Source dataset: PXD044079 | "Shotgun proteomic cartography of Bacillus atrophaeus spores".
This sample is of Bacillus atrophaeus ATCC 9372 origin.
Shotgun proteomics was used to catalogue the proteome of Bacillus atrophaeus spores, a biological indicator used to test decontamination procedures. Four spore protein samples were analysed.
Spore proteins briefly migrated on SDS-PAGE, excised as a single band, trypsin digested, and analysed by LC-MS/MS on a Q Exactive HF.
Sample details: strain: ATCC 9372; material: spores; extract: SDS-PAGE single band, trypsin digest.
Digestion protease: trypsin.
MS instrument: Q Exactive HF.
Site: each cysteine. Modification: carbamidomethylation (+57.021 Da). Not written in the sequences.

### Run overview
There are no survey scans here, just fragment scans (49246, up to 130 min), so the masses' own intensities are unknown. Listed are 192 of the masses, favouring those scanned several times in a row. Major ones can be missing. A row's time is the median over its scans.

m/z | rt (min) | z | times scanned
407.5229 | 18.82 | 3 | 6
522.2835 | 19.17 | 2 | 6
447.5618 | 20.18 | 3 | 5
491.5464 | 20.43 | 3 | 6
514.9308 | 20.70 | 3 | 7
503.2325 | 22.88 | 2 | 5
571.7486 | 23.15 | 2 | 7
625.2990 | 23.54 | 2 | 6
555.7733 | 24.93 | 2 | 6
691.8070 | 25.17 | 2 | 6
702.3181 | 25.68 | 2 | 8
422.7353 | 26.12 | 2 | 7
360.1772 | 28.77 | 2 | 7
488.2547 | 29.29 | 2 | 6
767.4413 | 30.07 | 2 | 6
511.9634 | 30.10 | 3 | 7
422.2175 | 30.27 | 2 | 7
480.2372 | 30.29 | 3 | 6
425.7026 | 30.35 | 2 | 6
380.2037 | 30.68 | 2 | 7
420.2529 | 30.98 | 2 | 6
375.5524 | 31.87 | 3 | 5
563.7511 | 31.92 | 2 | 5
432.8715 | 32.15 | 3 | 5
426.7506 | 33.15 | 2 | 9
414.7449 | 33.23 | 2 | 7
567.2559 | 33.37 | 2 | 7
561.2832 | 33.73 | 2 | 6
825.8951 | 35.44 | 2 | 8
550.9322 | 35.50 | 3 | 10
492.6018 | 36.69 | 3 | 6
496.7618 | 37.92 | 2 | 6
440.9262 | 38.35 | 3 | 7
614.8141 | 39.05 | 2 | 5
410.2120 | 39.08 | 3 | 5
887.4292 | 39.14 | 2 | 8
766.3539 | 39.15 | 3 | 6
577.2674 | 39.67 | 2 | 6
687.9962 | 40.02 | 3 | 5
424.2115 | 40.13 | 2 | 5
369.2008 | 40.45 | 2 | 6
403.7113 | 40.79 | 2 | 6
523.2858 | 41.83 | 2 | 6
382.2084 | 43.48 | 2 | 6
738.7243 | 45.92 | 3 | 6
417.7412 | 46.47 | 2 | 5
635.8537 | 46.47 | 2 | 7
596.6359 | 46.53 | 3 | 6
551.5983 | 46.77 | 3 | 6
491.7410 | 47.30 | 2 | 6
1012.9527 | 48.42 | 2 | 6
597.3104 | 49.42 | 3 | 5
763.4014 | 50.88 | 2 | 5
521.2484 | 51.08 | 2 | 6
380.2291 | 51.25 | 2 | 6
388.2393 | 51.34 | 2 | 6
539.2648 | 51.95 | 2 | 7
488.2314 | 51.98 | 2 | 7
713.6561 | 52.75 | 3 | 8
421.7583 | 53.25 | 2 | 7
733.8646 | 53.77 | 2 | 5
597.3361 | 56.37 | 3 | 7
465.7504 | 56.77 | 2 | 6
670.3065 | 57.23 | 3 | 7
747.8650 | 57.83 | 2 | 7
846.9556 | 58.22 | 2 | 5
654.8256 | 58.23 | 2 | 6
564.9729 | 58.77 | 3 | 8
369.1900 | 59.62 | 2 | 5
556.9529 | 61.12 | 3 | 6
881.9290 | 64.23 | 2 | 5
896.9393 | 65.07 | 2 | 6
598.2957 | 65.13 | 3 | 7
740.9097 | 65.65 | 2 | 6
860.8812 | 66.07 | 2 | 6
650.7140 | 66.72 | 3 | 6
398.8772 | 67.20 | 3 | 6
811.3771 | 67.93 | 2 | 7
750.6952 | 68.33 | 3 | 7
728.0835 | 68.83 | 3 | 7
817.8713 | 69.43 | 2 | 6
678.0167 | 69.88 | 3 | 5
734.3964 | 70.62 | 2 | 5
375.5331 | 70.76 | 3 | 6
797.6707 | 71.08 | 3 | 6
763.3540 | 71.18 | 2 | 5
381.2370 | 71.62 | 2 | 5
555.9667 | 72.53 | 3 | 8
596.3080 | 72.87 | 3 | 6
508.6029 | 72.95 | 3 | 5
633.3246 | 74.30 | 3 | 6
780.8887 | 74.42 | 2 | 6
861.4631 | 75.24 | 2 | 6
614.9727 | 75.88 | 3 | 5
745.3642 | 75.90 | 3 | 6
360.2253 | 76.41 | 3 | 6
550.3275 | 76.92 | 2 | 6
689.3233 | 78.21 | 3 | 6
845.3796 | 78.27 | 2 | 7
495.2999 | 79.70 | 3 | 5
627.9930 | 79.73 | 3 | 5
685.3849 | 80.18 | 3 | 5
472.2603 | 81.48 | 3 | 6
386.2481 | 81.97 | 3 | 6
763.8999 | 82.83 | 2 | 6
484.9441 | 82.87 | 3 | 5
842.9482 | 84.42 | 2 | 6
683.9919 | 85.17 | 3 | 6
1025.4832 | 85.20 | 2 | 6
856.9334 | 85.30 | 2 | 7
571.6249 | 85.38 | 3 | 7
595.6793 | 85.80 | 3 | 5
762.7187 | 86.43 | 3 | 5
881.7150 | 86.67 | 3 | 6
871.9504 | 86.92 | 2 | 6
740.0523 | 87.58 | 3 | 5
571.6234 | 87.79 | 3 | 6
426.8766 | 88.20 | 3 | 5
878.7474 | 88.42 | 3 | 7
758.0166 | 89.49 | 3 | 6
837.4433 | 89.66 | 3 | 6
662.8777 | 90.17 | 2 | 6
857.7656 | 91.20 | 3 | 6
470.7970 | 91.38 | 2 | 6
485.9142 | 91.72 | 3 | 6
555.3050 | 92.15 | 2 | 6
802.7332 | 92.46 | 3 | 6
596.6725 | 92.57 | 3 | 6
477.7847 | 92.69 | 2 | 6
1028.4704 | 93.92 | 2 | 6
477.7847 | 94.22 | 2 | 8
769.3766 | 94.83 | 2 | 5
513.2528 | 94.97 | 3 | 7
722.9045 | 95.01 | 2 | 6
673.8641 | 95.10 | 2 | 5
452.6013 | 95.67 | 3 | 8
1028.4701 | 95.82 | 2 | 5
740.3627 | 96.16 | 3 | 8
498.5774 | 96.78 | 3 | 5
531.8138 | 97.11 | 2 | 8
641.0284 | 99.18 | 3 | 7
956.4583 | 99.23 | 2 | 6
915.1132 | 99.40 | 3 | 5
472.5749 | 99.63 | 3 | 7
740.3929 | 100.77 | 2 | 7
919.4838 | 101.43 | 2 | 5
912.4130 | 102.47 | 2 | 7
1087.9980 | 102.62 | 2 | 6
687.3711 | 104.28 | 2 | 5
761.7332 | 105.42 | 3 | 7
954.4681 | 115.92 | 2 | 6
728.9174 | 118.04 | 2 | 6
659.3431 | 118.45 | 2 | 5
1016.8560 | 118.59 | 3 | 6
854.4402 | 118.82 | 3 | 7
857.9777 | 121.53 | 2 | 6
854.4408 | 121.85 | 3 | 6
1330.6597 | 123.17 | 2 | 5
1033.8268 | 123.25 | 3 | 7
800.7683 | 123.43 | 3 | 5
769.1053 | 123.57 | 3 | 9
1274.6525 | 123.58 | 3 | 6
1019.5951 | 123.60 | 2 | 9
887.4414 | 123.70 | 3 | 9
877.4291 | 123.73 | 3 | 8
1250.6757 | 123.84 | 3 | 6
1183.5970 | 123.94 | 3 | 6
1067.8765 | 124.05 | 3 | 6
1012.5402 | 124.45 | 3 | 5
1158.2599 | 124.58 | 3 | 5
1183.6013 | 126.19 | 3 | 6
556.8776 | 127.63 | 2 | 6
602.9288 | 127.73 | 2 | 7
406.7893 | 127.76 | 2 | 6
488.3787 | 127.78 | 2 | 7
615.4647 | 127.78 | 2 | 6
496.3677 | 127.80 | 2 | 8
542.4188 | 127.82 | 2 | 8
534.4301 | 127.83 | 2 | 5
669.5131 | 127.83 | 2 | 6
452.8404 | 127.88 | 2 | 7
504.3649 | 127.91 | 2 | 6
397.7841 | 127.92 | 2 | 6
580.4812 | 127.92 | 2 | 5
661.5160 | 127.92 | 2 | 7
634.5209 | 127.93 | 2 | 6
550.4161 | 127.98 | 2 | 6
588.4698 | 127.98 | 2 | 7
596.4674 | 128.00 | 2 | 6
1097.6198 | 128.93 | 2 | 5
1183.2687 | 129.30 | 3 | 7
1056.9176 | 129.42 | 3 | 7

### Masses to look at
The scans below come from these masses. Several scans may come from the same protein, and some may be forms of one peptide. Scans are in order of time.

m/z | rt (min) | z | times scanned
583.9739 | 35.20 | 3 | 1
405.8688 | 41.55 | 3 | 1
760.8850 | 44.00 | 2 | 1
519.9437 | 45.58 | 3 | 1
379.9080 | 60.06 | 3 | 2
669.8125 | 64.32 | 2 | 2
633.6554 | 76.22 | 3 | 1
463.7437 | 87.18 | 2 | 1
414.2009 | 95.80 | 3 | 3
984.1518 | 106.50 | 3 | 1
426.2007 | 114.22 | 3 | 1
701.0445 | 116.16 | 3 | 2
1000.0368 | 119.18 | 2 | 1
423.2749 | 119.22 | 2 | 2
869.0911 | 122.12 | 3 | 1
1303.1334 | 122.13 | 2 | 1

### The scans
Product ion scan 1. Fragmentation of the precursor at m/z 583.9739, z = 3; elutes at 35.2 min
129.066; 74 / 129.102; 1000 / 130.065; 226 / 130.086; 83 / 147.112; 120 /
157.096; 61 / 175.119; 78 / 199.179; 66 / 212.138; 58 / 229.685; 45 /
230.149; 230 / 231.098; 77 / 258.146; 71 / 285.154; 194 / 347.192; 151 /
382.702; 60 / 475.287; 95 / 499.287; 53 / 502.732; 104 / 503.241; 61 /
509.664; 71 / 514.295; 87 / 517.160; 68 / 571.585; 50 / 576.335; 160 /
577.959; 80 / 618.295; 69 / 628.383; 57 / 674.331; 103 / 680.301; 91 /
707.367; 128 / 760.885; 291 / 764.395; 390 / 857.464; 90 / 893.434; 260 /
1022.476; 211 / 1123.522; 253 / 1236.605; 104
Candidate peptides:
* TKGVQLTEEGMTKAEK (99%)
From: Protein translocase subunit SecA (secA, A0ABM5M1H7)
Peak identities:
129.10	y1-H2O
130.07	y2-NH3^2+
130.09	y1-NH3
147.11	y1
157.10	int. GV
212.14	b2-H2O
230.15	b2
231.10	int. TE
258.15	y2-H2O
285.15	int. GVQ
347.19	y3
382.70	y7^2+
475.29	y4
502.73	y9-H2O^2+
514.30	b5
576.34	y5
577.96	precursor-H2O^3+
674.33	y12-NH3^2+
707.37	y6
760.89	y14^2+
764.40	y7
857.46	b8
893.43	y8
1022.48	y9
1123.52	y10
1236.61	y11

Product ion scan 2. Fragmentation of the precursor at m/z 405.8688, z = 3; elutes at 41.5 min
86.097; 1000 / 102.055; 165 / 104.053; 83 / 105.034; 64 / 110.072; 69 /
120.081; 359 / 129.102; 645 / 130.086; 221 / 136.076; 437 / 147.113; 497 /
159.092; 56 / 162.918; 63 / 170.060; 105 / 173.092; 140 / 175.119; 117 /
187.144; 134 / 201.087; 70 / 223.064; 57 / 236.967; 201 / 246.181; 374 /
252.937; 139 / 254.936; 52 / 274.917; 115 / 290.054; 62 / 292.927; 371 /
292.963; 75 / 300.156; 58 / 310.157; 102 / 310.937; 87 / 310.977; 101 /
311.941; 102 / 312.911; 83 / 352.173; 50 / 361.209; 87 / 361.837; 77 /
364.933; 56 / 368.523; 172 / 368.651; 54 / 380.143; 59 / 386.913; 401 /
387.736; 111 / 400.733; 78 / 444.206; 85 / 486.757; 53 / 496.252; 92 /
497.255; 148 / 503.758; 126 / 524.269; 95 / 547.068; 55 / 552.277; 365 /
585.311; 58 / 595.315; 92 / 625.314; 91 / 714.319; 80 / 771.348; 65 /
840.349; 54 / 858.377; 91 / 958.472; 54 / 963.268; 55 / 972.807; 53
Candidate peptides:
* AEKDFTYDVK (99%)
From: Protein translocase subunit SecA (secA, A0ABM5M1H7)
Peak identities:
102.06	immonium E
120.08	immonium F
129.10	y1-H2O
130.09	y1-NH3
136.08	immonium Y
147.11	y1
173.09	a2
201.09	b2
246.18	y2
361.21	y3
380.14	int. TYD
444.21	b4
524.27	y4
625.31	y5

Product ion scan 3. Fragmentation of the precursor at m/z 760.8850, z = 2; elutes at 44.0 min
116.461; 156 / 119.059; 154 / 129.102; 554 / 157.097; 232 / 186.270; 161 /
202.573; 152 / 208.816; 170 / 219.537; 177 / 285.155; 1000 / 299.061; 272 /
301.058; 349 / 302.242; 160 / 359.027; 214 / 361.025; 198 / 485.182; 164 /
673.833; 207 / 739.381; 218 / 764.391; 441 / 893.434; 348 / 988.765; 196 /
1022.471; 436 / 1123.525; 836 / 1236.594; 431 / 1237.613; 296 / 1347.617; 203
Against scan 1, the neutral mass is about 229.14 Da lighter. Recurring here: that scan's y7, y8, y9, y10 and y11. Shifted by that mass: scan 1's b5 to 285.16 (b3 here).
Candidate peptides:
* GVQLTEEGMTKAEK (90%)
From: Protein translocase subunit SecA (secA, A0ABM5M1H7)
Peak identities:
129.10	a2
157.10	b2
285.16	b3
673.83	y12-H2O^2+
764.39	y7
893.43	y8
1022.47	y9
1123.53	y10
1236.59	y11
1347.62	y12-NH3

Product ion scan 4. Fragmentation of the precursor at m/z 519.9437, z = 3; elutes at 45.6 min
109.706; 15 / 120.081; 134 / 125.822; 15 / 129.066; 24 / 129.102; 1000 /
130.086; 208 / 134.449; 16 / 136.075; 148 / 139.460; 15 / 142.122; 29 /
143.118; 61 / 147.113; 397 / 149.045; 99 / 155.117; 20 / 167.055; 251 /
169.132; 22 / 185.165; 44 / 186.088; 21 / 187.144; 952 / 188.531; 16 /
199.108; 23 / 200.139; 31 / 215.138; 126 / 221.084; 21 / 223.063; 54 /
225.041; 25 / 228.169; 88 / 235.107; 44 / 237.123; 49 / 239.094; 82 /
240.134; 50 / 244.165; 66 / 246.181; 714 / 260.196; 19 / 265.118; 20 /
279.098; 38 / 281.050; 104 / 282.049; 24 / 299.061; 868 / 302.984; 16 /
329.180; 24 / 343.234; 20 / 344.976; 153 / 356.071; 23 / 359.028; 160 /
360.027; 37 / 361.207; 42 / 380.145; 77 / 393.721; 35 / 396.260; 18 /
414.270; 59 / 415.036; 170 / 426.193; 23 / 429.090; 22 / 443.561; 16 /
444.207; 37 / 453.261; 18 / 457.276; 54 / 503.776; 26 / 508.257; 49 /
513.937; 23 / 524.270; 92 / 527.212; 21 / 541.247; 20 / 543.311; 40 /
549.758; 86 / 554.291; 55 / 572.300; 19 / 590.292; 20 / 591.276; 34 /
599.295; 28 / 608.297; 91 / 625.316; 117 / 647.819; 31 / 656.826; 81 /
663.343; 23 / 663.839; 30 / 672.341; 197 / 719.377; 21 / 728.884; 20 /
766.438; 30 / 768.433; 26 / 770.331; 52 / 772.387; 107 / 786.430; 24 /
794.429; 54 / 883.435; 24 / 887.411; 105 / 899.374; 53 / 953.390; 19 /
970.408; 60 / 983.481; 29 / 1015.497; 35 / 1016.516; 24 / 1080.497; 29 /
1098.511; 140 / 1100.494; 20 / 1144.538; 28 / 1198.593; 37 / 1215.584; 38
Against scan 2, this peptide measures about 342.22 Da heavier. Shared peaks include that scan's y1, y2, y3, y4 and y5. Shifted by that mass: that scan's b2 to 543.31 (b5 here), b4 to 786.43 (b7 here).
Candidate peptides:
* TLKAEKDFTYDVK (99%)
From: Protein translocase subunit SecA (secA, A0ABM5M1H7)
Peak identities:
120.08	immonium F
129.10	y1-H2O
130.09	y1-NH3
136.08	immonium Y
147.11	y1
187.14	a2
200.14	int. KA
215.14	b2
228.17	y2-H2O
237.12	int. TY-CO
246.18	y2
265.12	int. TY
279.10	int. YD
329.18	int. KAE
343.23	b3
361.21	y3
380.15	int. TYD
393.72	b7^2+
396.26	b4-H2O
414.27	b4
444.21	y7^2+
457.28	int. KAEK
508.26	y8^2+
513.94	precursor-H2O^3+
524.27	y4
527.21	int. DFTY
543.31	b5
599.30	y10-H2O^2+
608.30	y10^2+
625.32	y5
647.82	b11-H2O^2+
656.83	b11^2+
663.34	y11-H2O^2+
663.84	y11-H2O^2+ isotope
672.34	y11^2+
728.88	y12^2+
772.39	y6
786.43	b7
887.41	y7
1015.50	y8
1144.54	y9
1215.58	y10

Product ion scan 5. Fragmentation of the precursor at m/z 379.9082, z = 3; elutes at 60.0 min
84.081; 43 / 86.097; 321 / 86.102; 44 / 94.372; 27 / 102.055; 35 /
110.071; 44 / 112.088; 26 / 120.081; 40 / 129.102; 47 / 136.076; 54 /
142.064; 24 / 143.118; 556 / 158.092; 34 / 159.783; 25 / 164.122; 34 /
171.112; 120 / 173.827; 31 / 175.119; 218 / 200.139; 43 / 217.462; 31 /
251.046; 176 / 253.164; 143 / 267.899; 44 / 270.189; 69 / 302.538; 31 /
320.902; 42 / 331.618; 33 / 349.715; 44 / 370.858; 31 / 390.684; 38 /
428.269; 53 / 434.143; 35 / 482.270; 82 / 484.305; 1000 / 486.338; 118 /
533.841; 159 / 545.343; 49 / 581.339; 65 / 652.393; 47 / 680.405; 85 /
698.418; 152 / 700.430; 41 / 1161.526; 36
Candidate peptides:
* AVLRPDVVIR (99%)
From: 2-succinyl-5-enolpyruvyl-6-hydroxy-3-cyclohexene-1-carboxylate synthase (menD, A0ABN3ZD85)
Peak identities:
86.10	immonium L/I
112.09	immonium R-NH3
143.12	a2
158.09	y1-NH3
171.11	b2
175.12	y1
349.72	y6^2+
482.27	int. LRPD
484.31	y8^2+
486.34	y4
533.84	y9^2+
680.41	y6-H2O
698.42	y6

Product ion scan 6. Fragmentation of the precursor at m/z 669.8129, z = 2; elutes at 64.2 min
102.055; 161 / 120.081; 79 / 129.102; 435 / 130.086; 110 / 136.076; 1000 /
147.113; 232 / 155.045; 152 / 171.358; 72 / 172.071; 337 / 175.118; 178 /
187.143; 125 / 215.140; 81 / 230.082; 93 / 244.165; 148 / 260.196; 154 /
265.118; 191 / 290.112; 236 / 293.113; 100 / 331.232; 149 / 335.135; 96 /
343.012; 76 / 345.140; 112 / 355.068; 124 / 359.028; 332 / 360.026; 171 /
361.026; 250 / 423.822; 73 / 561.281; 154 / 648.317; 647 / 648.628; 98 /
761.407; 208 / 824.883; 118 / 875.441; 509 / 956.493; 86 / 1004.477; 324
Candidate peptides:
* GNYENLSDDALK (99%)
From: Protein translocase subunit SecA (secA, A0ABM5M1H7)
Peak identities:
102.06	immonium E
129.10	y1-H2O
130.09	y1-NH3
136.08	immonium Y
147.11	y1
155.05	b2-NH3
172.07	b2
260.20	y2
265.12	int. YE-CO
293.11	int. YE
331.23	y3
335.14	b3
561.28	y5
648.32	y6
761.41	y7
875.44	y8
1004.48	y9

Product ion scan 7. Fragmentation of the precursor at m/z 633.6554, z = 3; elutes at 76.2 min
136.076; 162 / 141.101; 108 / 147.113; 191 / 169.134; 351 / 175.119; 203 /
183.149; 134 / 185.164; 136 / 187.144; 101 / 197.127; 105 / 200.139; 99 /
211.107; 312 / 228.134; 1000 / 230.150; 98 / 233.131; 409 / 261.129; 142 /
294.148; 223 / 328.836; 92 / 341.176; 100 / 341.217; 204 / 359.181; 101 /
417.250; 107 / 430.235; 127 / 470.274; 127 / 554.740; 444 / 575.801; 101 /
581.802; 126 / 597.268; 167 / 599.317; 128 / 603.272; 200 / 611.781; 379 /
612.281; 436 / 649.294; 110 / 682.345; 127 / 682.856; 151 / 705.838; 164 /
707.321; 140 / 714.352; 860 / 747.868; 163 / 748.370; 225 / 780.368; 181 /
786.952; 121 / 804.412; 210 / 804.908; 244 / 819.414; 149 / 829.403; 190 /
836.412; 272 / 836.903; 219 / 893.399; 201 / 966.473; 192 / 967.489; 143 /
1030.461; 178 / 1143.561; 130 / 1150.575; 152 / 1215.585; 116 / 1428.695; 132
Candidate peptides:
* VQLMGGVALHDGNIAEM[Oxidation]K (90%)
From: Protein translocase subunit SecA (secA, A0ABM5M1H7)
Peak identities:
147.11	y1
200.14	a2
211.11	b2-NH3
228.13	b2
230.15	y2-CH4SO
294.15	y2
341.22	b3
705.84	y14-NH3^2+
714.35	y14^2+
804.41	y16-CH4SO^2+
804.91	y16-CH4SO^2+ isotope
829.40	y8-CH4SO
836.41	y16^2+
893.40	y8
1030.46	y9

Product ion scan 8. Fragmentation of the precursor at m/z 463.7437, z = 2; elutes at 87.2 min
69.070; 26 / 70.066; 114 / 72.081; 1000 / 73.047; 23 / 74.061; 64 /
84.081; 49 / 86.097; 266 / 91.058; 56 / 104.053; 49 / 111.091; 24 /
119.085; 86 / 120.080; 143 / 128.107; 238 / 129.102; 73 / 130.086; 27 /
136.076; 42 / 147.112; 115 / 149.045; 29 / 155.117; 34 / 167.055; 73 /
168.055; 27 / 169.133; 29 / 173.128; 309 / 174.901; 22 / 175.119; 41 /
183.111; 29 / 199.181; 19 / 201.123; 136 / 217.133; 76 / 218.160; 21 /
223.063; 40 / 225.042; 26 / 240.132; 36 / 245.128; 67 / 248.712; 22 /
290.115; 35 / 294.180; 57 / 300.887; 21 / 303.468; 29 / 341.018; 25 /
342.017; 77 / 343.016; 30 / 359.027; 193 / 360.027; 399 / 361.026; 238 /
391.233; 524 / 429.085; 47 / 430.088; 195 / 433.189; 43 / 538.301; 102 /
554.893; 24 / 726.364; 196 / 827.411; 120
Candidate peptides:
* VTGMFPFK (99%)
From: Protein translocase subunit SecA (secA, A0ABM5M1H7)
Peak identities:
70.07	immonium P
72.08	immonium V
74.06	immonium T
84.08	immonium K-NH3
104.05	immonium M
120.08	immonium F
129.10	y1-H2O
130.09	y1-NH3
147.11	y1
173.13	a2
183.11	b2-H2O
201.12	b2
217.13	int. FP-CO
240.13	b3-H2O
245.13	int. FP
290.12	int. TGM
294.18	y2
391.23	y3
433.19	int. GMFP
538.30	y4
726.36	y6
827.41	y7

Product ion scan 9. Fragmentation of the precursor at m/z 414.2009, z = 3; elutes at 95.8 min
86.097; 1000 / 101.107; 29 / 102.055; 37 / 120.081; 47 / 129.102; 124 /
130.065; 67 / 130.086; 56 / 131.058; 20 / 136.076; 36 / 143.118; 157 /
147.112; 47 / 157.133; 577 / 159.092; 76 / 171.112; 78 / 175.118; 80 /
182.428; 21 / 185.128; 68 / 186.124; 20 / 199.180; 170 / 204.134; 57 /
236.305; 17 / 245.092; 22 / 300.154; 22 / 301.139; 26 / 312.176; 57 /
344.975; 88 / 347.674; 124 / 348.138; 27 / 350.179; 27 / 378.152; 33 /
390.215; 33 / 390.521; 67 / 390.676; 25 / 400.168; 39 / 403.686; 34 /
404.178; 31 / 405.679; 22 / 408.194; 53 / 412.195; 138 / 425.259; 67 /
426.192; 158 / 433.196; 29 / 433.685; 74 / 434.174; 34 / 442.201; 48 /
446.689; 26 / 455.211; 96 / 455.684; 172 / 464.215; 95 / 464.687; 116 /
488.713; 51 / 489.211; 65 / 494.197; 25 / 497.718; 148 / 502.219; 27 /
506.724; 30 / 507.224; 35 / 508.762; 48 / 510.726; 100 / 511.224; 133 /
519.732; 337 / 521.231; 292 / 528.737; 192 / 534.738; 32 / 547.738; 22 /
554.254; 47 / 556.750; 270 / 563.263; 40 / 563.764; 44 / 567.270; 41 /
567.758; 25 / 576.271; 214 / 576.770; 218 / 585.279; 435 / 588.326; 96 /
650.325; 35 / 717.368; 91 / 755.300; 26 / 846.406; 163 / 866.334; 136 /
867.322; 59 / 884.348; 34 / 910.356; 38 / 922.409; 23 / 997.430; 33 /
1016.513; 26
Candidate peptides: no confident match

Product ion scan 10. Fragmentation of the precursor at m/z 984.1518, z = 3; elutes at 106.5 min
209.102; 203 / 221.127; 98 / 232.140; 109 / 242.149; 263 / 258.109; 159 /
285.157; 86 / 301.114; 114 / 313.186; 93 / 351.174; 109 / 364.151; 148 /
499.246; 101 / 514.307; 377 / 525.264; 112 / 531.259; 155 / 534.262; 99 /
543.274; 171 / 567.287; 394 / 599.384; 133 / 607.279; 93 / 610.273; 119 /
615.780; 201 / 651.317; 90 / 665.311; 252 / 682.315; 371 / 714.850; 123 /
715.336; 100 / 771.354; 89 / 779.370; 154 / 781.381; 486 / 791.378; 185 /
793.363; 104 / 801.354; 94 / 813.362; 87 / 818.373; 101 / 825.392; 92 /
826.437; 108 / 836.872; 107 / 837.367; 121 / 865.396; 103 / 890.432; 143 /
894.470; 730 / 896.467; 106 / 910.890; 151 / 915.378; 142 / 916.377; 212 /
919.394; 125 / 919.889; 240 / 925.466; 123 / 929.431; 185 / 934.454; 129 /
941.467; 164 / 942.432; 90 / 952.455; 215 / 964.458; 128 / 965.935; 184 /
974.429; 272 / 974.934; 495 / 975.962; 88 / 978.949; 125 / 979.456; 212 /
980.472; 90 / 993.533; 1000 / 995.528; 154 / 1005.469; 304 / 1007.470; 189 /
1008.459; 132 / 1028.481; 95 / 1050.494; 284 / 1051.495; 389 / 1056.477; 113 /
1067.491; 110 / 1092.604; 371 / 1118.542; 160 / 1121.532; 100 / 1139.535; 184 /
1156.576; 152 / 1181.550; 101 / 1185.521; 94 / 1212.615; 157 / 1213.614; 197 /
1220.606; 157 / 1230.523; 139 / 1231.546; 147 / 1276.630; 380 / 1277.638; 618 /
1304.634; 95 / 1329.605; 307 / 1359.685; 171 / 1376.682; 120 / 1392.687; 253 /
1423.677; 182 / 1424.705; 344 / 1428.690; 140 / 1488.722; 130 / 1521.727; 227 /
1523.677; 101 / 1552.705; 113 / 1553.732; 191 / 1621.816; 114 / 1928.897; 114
Candidate peptides:
* AHAAMQKDVDYVVEDGQVVIVDSFTGR isolated at M+1 (99%)
From: Protein translocase subunit SecA (secA, A0ABM5M1H7)
Peak identities:
209.10	b2
232.14	y2
285.16	int. GQV
301.11	int. DGQ
351.17	b4
567.29	y5
607.28	b11-NH3^2+
610.27	b6
615.78	b11^2+
665.31	b12^2+
682.32	y6
714.85	b13^2+
779.37	b14^2+
781.38	y7
836.87	b15^2+
837.37	b15^2+ isotope
865.40	b16^2+
894.47	y8
929.43	b17^2+
934.45	b9-H2O
952.46	b9
978.95	b18^2+
979.46	b18^2+ isotope
993.53	y9
1028.48	b19^2+
1067.49	b10
1092.60	y10
1329.61	b12
1392.69	y13
1428.69	b13
1521.73	y14

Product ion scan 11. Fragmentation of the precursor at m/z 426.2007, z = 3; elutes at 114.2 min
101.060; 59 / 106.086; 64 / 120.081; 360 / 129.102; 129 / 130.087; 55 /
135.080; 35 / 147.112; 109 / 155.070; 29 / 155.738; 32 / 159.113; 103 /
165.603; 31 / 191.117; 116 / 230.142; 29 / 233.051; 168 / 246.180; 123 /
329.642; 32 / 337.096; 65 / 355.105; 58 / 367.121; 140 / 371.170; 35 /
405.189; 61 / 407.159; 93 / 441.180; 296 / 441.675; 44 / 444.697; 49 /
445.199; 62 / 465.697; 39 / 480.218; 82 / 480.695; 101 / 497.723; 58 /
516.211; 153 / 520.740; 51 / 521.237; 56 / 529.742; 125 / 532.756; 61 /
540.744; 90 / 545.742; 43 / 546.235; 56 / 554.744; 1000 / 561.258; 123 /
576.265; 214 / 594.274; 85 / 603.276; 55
Candidate peptides:
* AFGIDNLFDVK + a calcium ion in place of two protons (+37.947 Da) (site open) (90%)
From: Protein translocase subunit SecA (secA, A0ABM5M1H7)
Peak identities:
120.08	immonium F
129.10	y1-H2O
130.09	y1-NH3
147.11	y1
191.12	a2
246.18	y2
444.70	y7^2+
520.74	y9-H2O^2+
521.24	y9-H2O^2+ isotope
529.74	y9^2+
594.27	y10-H2O^2+
603.28	y10^2+

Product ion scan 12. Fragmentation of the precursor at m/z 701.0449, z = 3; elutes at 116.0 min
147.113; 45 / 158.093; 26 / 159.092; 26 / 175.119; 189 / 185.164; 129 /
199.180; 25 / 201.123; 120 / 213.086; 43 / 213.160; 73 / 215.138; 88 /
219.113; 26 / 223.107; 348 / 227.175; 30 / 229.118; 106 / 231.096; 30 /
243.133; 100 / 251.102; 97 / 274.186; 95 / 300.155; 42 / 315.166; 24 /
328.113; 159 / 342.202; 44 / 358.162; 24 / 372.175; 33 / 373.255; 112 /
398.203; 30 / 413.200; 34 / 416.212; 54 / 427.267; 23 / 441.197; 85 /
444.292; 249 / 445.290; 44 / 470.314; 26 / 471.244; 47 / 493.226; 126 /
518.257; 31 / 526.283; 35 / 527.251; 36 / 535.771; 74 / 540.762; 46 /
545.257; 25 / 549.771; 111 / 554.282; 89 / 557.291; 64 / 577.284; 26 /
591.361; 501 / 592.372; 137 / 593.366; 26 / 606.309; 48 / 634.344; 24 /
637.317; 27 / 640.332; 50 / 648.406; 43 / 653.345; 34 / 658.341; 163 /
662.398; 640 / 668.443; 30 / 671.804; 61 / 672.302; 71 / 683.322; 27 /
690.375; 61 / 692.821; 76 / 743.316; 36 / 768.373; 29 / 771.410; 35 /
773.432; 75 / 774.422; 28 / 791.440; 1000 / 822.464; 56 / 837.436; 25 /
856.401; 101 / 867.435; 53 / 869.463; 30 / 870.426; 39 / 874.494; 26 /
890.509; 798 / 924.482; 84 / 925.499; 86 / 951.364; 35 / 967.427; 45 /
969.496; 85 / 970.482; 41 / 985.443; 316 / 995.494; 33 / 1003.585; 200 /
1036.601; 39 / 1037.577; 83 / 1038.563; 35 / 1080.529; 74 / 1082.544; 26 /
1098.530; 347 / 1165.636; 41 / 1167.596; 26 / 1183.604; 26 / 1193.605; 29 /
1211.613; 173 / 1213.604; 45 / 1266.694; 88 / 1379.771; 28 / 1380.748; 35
Candidate peptides:
* LEKGETPDDLLVEAFAVVR (99%)
From: Protein translocase subunit SecA (secA, A0ABM5M1H7)
Peak identities:
158.09	y1-NH3
175.12	y1
185.16	int. LV-CO
199.18	int. LL-CO
201.12	int. DL-CO
213.09	int. PD
213.16	int. LV
215.14	a2
219.11	int. AF
227.18	int. LL
229.12	int. DL
231.10	int. ET
243.13	b2
274.19	y2
300.16	int. VEA
315.17	int. EKG
328.11	int. PDD
342.20	int. DLL
373.26	y3
416.21	int. KGET
427.27	y4-NH3
441.20	int. PDDL
444.29	y4
493.23	b9^2+
540.76	b10-H2O^2+
549.77	b10^2+
554.28	int. PDDLL
557.29	b5
591.36	y5
606.31	b11^2+
640.33	b6-H2O
653.35	int. PDDLLV
658.34	b6
662.40	y6
773.43	y7-H2O
791.44	y7
837.44	y15^2+
870.43	b8
890.51	y8
967.43	b9-H2O
985.44	b9
1003.59	y9
1080.53	b10-H2O
1098.53	b10
1193.61	b11-H2O
1211.61	b11

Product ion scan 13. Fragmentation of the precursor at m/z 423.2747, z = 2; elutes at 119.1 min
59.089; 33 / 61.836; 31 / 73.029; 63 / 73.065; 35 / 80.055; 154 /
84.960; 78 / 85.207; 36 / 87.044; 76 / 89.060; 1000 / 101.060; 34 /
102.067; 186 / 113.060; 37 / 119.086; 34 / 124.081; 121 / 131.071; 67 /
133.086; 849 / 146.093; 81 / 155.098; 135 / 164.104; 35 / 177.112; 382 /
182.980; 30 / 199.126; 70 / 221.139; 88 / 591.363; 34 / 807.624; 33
Candidate peptides: unknown

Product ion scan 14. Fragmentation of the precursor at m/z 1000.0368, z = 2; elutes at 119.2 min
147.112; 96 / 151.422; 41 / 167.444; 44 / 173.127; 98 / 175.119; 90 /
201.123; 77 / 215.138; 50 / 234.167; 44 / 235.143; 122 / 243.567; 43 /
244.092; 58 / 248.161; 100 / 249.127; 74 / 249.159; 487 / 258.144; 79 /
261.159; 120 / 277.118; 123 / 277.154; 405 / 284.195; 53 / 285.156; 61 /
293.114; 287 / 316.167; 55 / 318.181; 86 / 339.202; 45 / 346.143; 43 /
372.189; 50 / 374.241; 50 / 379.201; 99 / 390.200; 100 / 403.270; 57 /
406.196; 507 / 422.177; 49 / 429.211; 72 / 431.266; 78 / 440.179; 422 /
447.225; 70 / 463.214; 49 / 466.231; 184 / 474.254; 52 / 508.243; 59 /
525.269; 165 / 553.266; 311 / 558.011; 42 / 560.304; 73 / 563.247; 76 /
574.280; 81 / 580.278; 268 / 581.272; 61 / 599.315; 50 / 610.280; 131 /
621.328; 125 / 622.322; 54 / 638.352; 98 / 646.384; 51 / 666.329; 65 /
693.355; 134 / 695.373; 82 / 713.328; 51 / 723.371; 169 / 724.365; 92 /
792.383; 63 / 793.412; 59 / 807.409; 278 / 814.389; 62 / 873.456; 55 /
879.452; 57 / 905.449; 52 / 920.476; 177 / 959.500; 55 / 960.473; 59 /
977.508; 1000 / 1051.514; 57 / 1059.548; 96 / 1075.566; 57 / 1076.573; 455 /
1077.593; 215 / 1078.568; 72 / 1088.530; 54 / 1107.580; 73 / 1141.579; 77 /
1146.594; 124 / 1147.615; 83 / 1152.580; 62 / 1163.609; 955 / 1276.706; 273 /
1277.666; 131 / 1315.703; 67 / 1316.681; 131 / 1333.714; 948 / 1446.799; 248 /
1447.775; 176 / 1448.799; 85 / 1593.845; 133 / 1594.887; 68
Candidate peptides:
* IYEFLGLSVGLNLNSMTK (99%)
From: Protein translocase subunit SecA (secA, A0ABM5M1H7)
Peak identities:
147.11	y1
173.13	int. LS-CO
201.12	int. LS
248.16	y2
249.16	a2
258.14	int. GLS
261.16	int. FL
277.12	int. EF
277.15	b2
284.20	int. LGL
285.16	int. GLN
293.11	int. YE
318.18	int. FLG
372.19	int. EFL-H2O
379.20	y3
390.20	int. EFL
406.20	b3
429.21	int. NLNS
431.27	int. FLGL
440.18	int. YEF
447.23	int. EFLG
466.23	y4
525.27	a4
553.27	b4
563.25	y5-NH3
580.28	y5
693.36	y6
695.37	a6
723.37	b6
807.41	y7
920.48	y8
959.50	y9-H2O
960.47	y9-NH3
977.51	y9
1059.55	y10-NH3
1076.57	y10
1146.59	y11-NH3
1163.61	y11
1276.71	y12
1315.70	y13-H2O
1316.68	y13-NH3
1333.71	y13
1446.80	y14
1593.85	y15

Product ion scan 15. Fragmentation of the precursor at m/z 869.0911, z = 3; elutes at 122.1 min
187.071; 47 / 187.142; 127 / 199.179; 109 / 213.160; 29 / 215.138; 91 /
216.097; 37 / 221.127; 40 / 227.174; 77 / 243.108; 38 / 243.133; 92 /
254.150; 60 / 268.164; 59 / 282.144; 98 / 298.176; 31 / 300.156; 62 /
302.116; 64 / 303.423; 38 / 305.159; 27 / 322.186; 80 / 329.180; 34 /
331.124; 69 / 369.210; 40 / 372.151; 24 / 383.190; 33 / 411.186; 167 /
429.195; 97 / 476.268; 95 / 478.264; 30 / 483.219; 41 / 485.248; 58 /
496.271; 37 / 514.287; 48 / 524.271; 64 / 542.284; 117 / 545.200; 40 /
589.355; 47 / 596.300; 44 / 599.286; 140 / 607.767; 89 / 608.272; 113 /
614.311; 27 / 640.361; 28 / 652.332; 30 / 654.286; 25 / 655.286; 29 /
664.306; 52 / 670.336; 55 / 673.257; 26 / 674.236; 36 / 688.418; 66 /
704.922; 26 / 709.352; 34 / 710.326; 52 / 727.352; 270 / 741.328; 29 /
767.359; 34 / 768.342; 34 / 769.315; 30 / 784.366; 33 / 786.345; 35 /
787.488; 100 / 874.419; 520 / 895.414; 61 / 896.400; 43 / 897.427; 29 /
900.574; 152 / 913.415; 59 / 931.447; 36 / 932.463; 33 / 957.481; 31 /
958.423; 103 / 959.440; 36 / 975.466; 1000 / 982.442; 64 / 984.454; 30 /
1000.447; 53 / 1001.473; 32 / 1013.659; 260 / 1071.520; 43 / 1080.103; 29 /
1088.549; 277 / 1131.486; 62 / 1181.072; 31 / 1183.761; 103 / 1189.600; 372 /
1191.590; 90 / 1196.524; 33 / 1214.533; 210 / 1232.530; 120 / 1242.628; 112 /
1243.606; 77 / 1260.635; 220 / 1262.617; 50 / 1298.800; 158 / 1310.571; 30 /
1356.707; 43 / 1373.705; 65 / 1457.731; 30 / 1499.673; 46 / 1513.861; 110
Candidate peptides:
* EGLEIQNESMTLATITFQNYFR (99%)
From: Protein translocase subunit SecA (secA, A0ABM5M1H7)
Peak identities:
187.07	b2
187.14	int. TL-CO
215.14	int. TL
243.11	int. QN
243.13	y3^2+
282.14	b3-H2O
300.16	b3
305.16	y2-NH3
322.19	y2
331.12	int. NES
372.15	int. QNE
411.19	b4-H2O
429.20	b4
485.25	y3
514.29	a5
524.27	b5-H2O
542.28	b5
599.29	y4
652.33	b6-H2O
670.34	b6
710.33	y5-NH3
727.35	y5
767.36	b7-NH3
874.42	y6
895.41	b8-H2O
896.40	b8-NH3
913.42	b8
958.42	y7-NH3
975.47	y7
982.44	b9-H2O
1000.45	b9
1071.52	y8-NH3
1088.55	y8
1131.49	b10
1189.60	y9
1214.53	b11-H2O
1232.53	b11
1242.63	y10-H2O
1243.61	y10-NH3
1260.64	y10
1356.71	y11-NH3
1373.71	y11
1457.73	y12-NH3

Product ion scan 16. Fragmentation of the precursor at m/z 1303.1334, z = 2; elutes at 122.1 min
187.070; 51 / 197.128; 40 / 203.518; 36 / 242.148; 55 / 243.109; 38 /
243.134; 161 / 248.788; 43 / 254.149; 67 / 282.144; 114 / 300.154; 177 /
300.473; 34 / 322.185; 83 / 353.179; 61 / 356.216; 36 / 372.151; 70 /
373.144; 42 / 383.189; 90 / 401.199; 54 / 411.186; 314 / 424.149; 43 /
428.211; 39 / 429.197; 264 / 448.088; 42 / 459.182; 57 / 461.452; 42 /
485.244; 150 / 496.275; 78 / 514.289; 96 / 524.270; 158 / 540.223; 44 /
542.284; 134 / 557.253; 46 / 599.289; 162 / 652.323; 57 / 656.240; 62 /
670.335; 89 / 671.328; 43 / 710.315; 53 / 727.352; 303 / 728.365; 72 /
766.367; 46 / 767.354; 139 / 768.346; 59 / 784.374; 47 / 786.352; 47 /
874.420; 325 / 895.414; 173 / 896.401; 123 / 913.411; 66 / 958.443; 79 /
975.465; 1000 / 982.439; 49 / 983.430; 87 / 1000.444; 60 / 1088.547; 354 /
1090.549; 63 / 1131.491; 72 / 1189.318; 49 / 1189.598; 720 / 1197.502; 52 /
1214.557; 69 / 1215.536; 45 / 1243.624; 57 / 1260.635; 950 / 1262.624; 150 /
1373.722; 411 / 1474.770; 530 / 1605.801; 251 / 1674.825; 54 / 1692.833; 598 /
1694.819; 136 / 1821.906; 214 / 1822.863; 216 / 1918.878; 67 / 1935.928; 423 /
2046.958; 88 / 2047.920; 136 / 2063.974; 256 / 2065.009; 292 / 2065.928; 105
The same neutral mass as scan 15, at another charge and at about the same time. The peaks in common include scan 15's y4, y5, y6, y7, y8, y9, y10 and y11.
Candidate peptides:
* EGLEIQNESMTLATITFQNYFR (99%)
From: Protein translocase subunit SecA (secA, A0ABM5M1H7)
Peak identities:
187.07	b2
242.15	int. IQ
243.11	int. QN
243.13	int. LE
282.14	b3-H2O
300.15	b3
322.19	y2
356.22	int. LEI
372.15	int. QNE
401.20	a4
411.19	b4-H2O
429.20	b4
459.18	int. QNES
485.24	y3
524.27	b5-H2O
542.28	b5
599.29	y4
652.32	b6-H2O
670.34	b6
710.32	y5-NH3
727.35	y5
766.37	b7-H2O
767.35	b7-NH3
784.37	b7
874.42	y6
895.41	b8-H2O
896.40	b8-NH3
913.41	b8
958.44	y7-NH3
975.47	y7
982.44	b9-H2O
983.43	b9-NH3
1000.44	b9
1088.55	y8
1131.49	b10
1189.60	y9
1215.54	b11-NH3
1243.62	y10-NH3
1260.64	y10
1373.72	y11
1474.77	y12
1605.80	y13
1674.83	y14-H2O
1692.83	y14
1821.91	y15
1918.88	y16-NH3
1935.93	y16
2046.96	y17-NH3
2063.97	y17

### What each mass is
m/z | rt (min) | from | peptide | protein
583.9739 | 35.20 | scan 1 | TKGVQLTEEGMTKAEK | secA
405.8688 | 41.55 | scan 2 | AEKDFTYDVK | secA
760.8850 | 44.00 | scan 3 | GVQLTEEGMTKAEK | secA
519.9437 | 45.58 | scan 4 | TLKAEKDFTYDVK | secA
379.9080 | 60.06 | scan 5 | AVLRPDVVIR | menD
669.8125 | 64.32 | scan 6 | GNYENLSDDALK | secA
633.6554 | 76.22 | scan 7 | VQLMGGVALHDGNIAEM[Oxidation]K | secA
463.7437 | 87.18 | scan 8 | VTGMFPFK | secA
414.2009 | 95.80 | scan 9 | not assigned | -
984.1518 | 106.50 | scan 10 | AHAAMQKDVDYVVEDGQVVIVDSFTGR isolated at M+1 | secA
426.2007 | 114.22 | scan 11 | AFGIDNLFDVK, carrying a calcium ion in place of two protons (+37.947 Da) at an undetermined site | secA
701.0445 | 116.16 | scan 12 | LEKGETPDDLLVEAFAVVR | secA
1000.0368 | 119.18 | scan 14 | IYEFLGLSVGLNLNSMTK | secA
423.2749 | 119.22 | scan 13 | not assigned | -
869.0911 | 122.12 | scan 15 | EGLEIQNESMTLATITFQNYFR | secA
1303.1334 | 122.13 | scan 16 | EGLEIQNESMTLATITFQNYFR | secA

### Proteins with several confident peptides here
- Scans 1, 2, 3, 4, 6, 7, 8, 10, 11, 12, 14, 15 and 16: 12 peptides of Protein translocase subunit SecA (secA, A0ABM5M1H7). These scans cover residues 31-42, 52-70, 76-101, 144-161, 243-282, 296-322 and 341-362 of its 841 residues.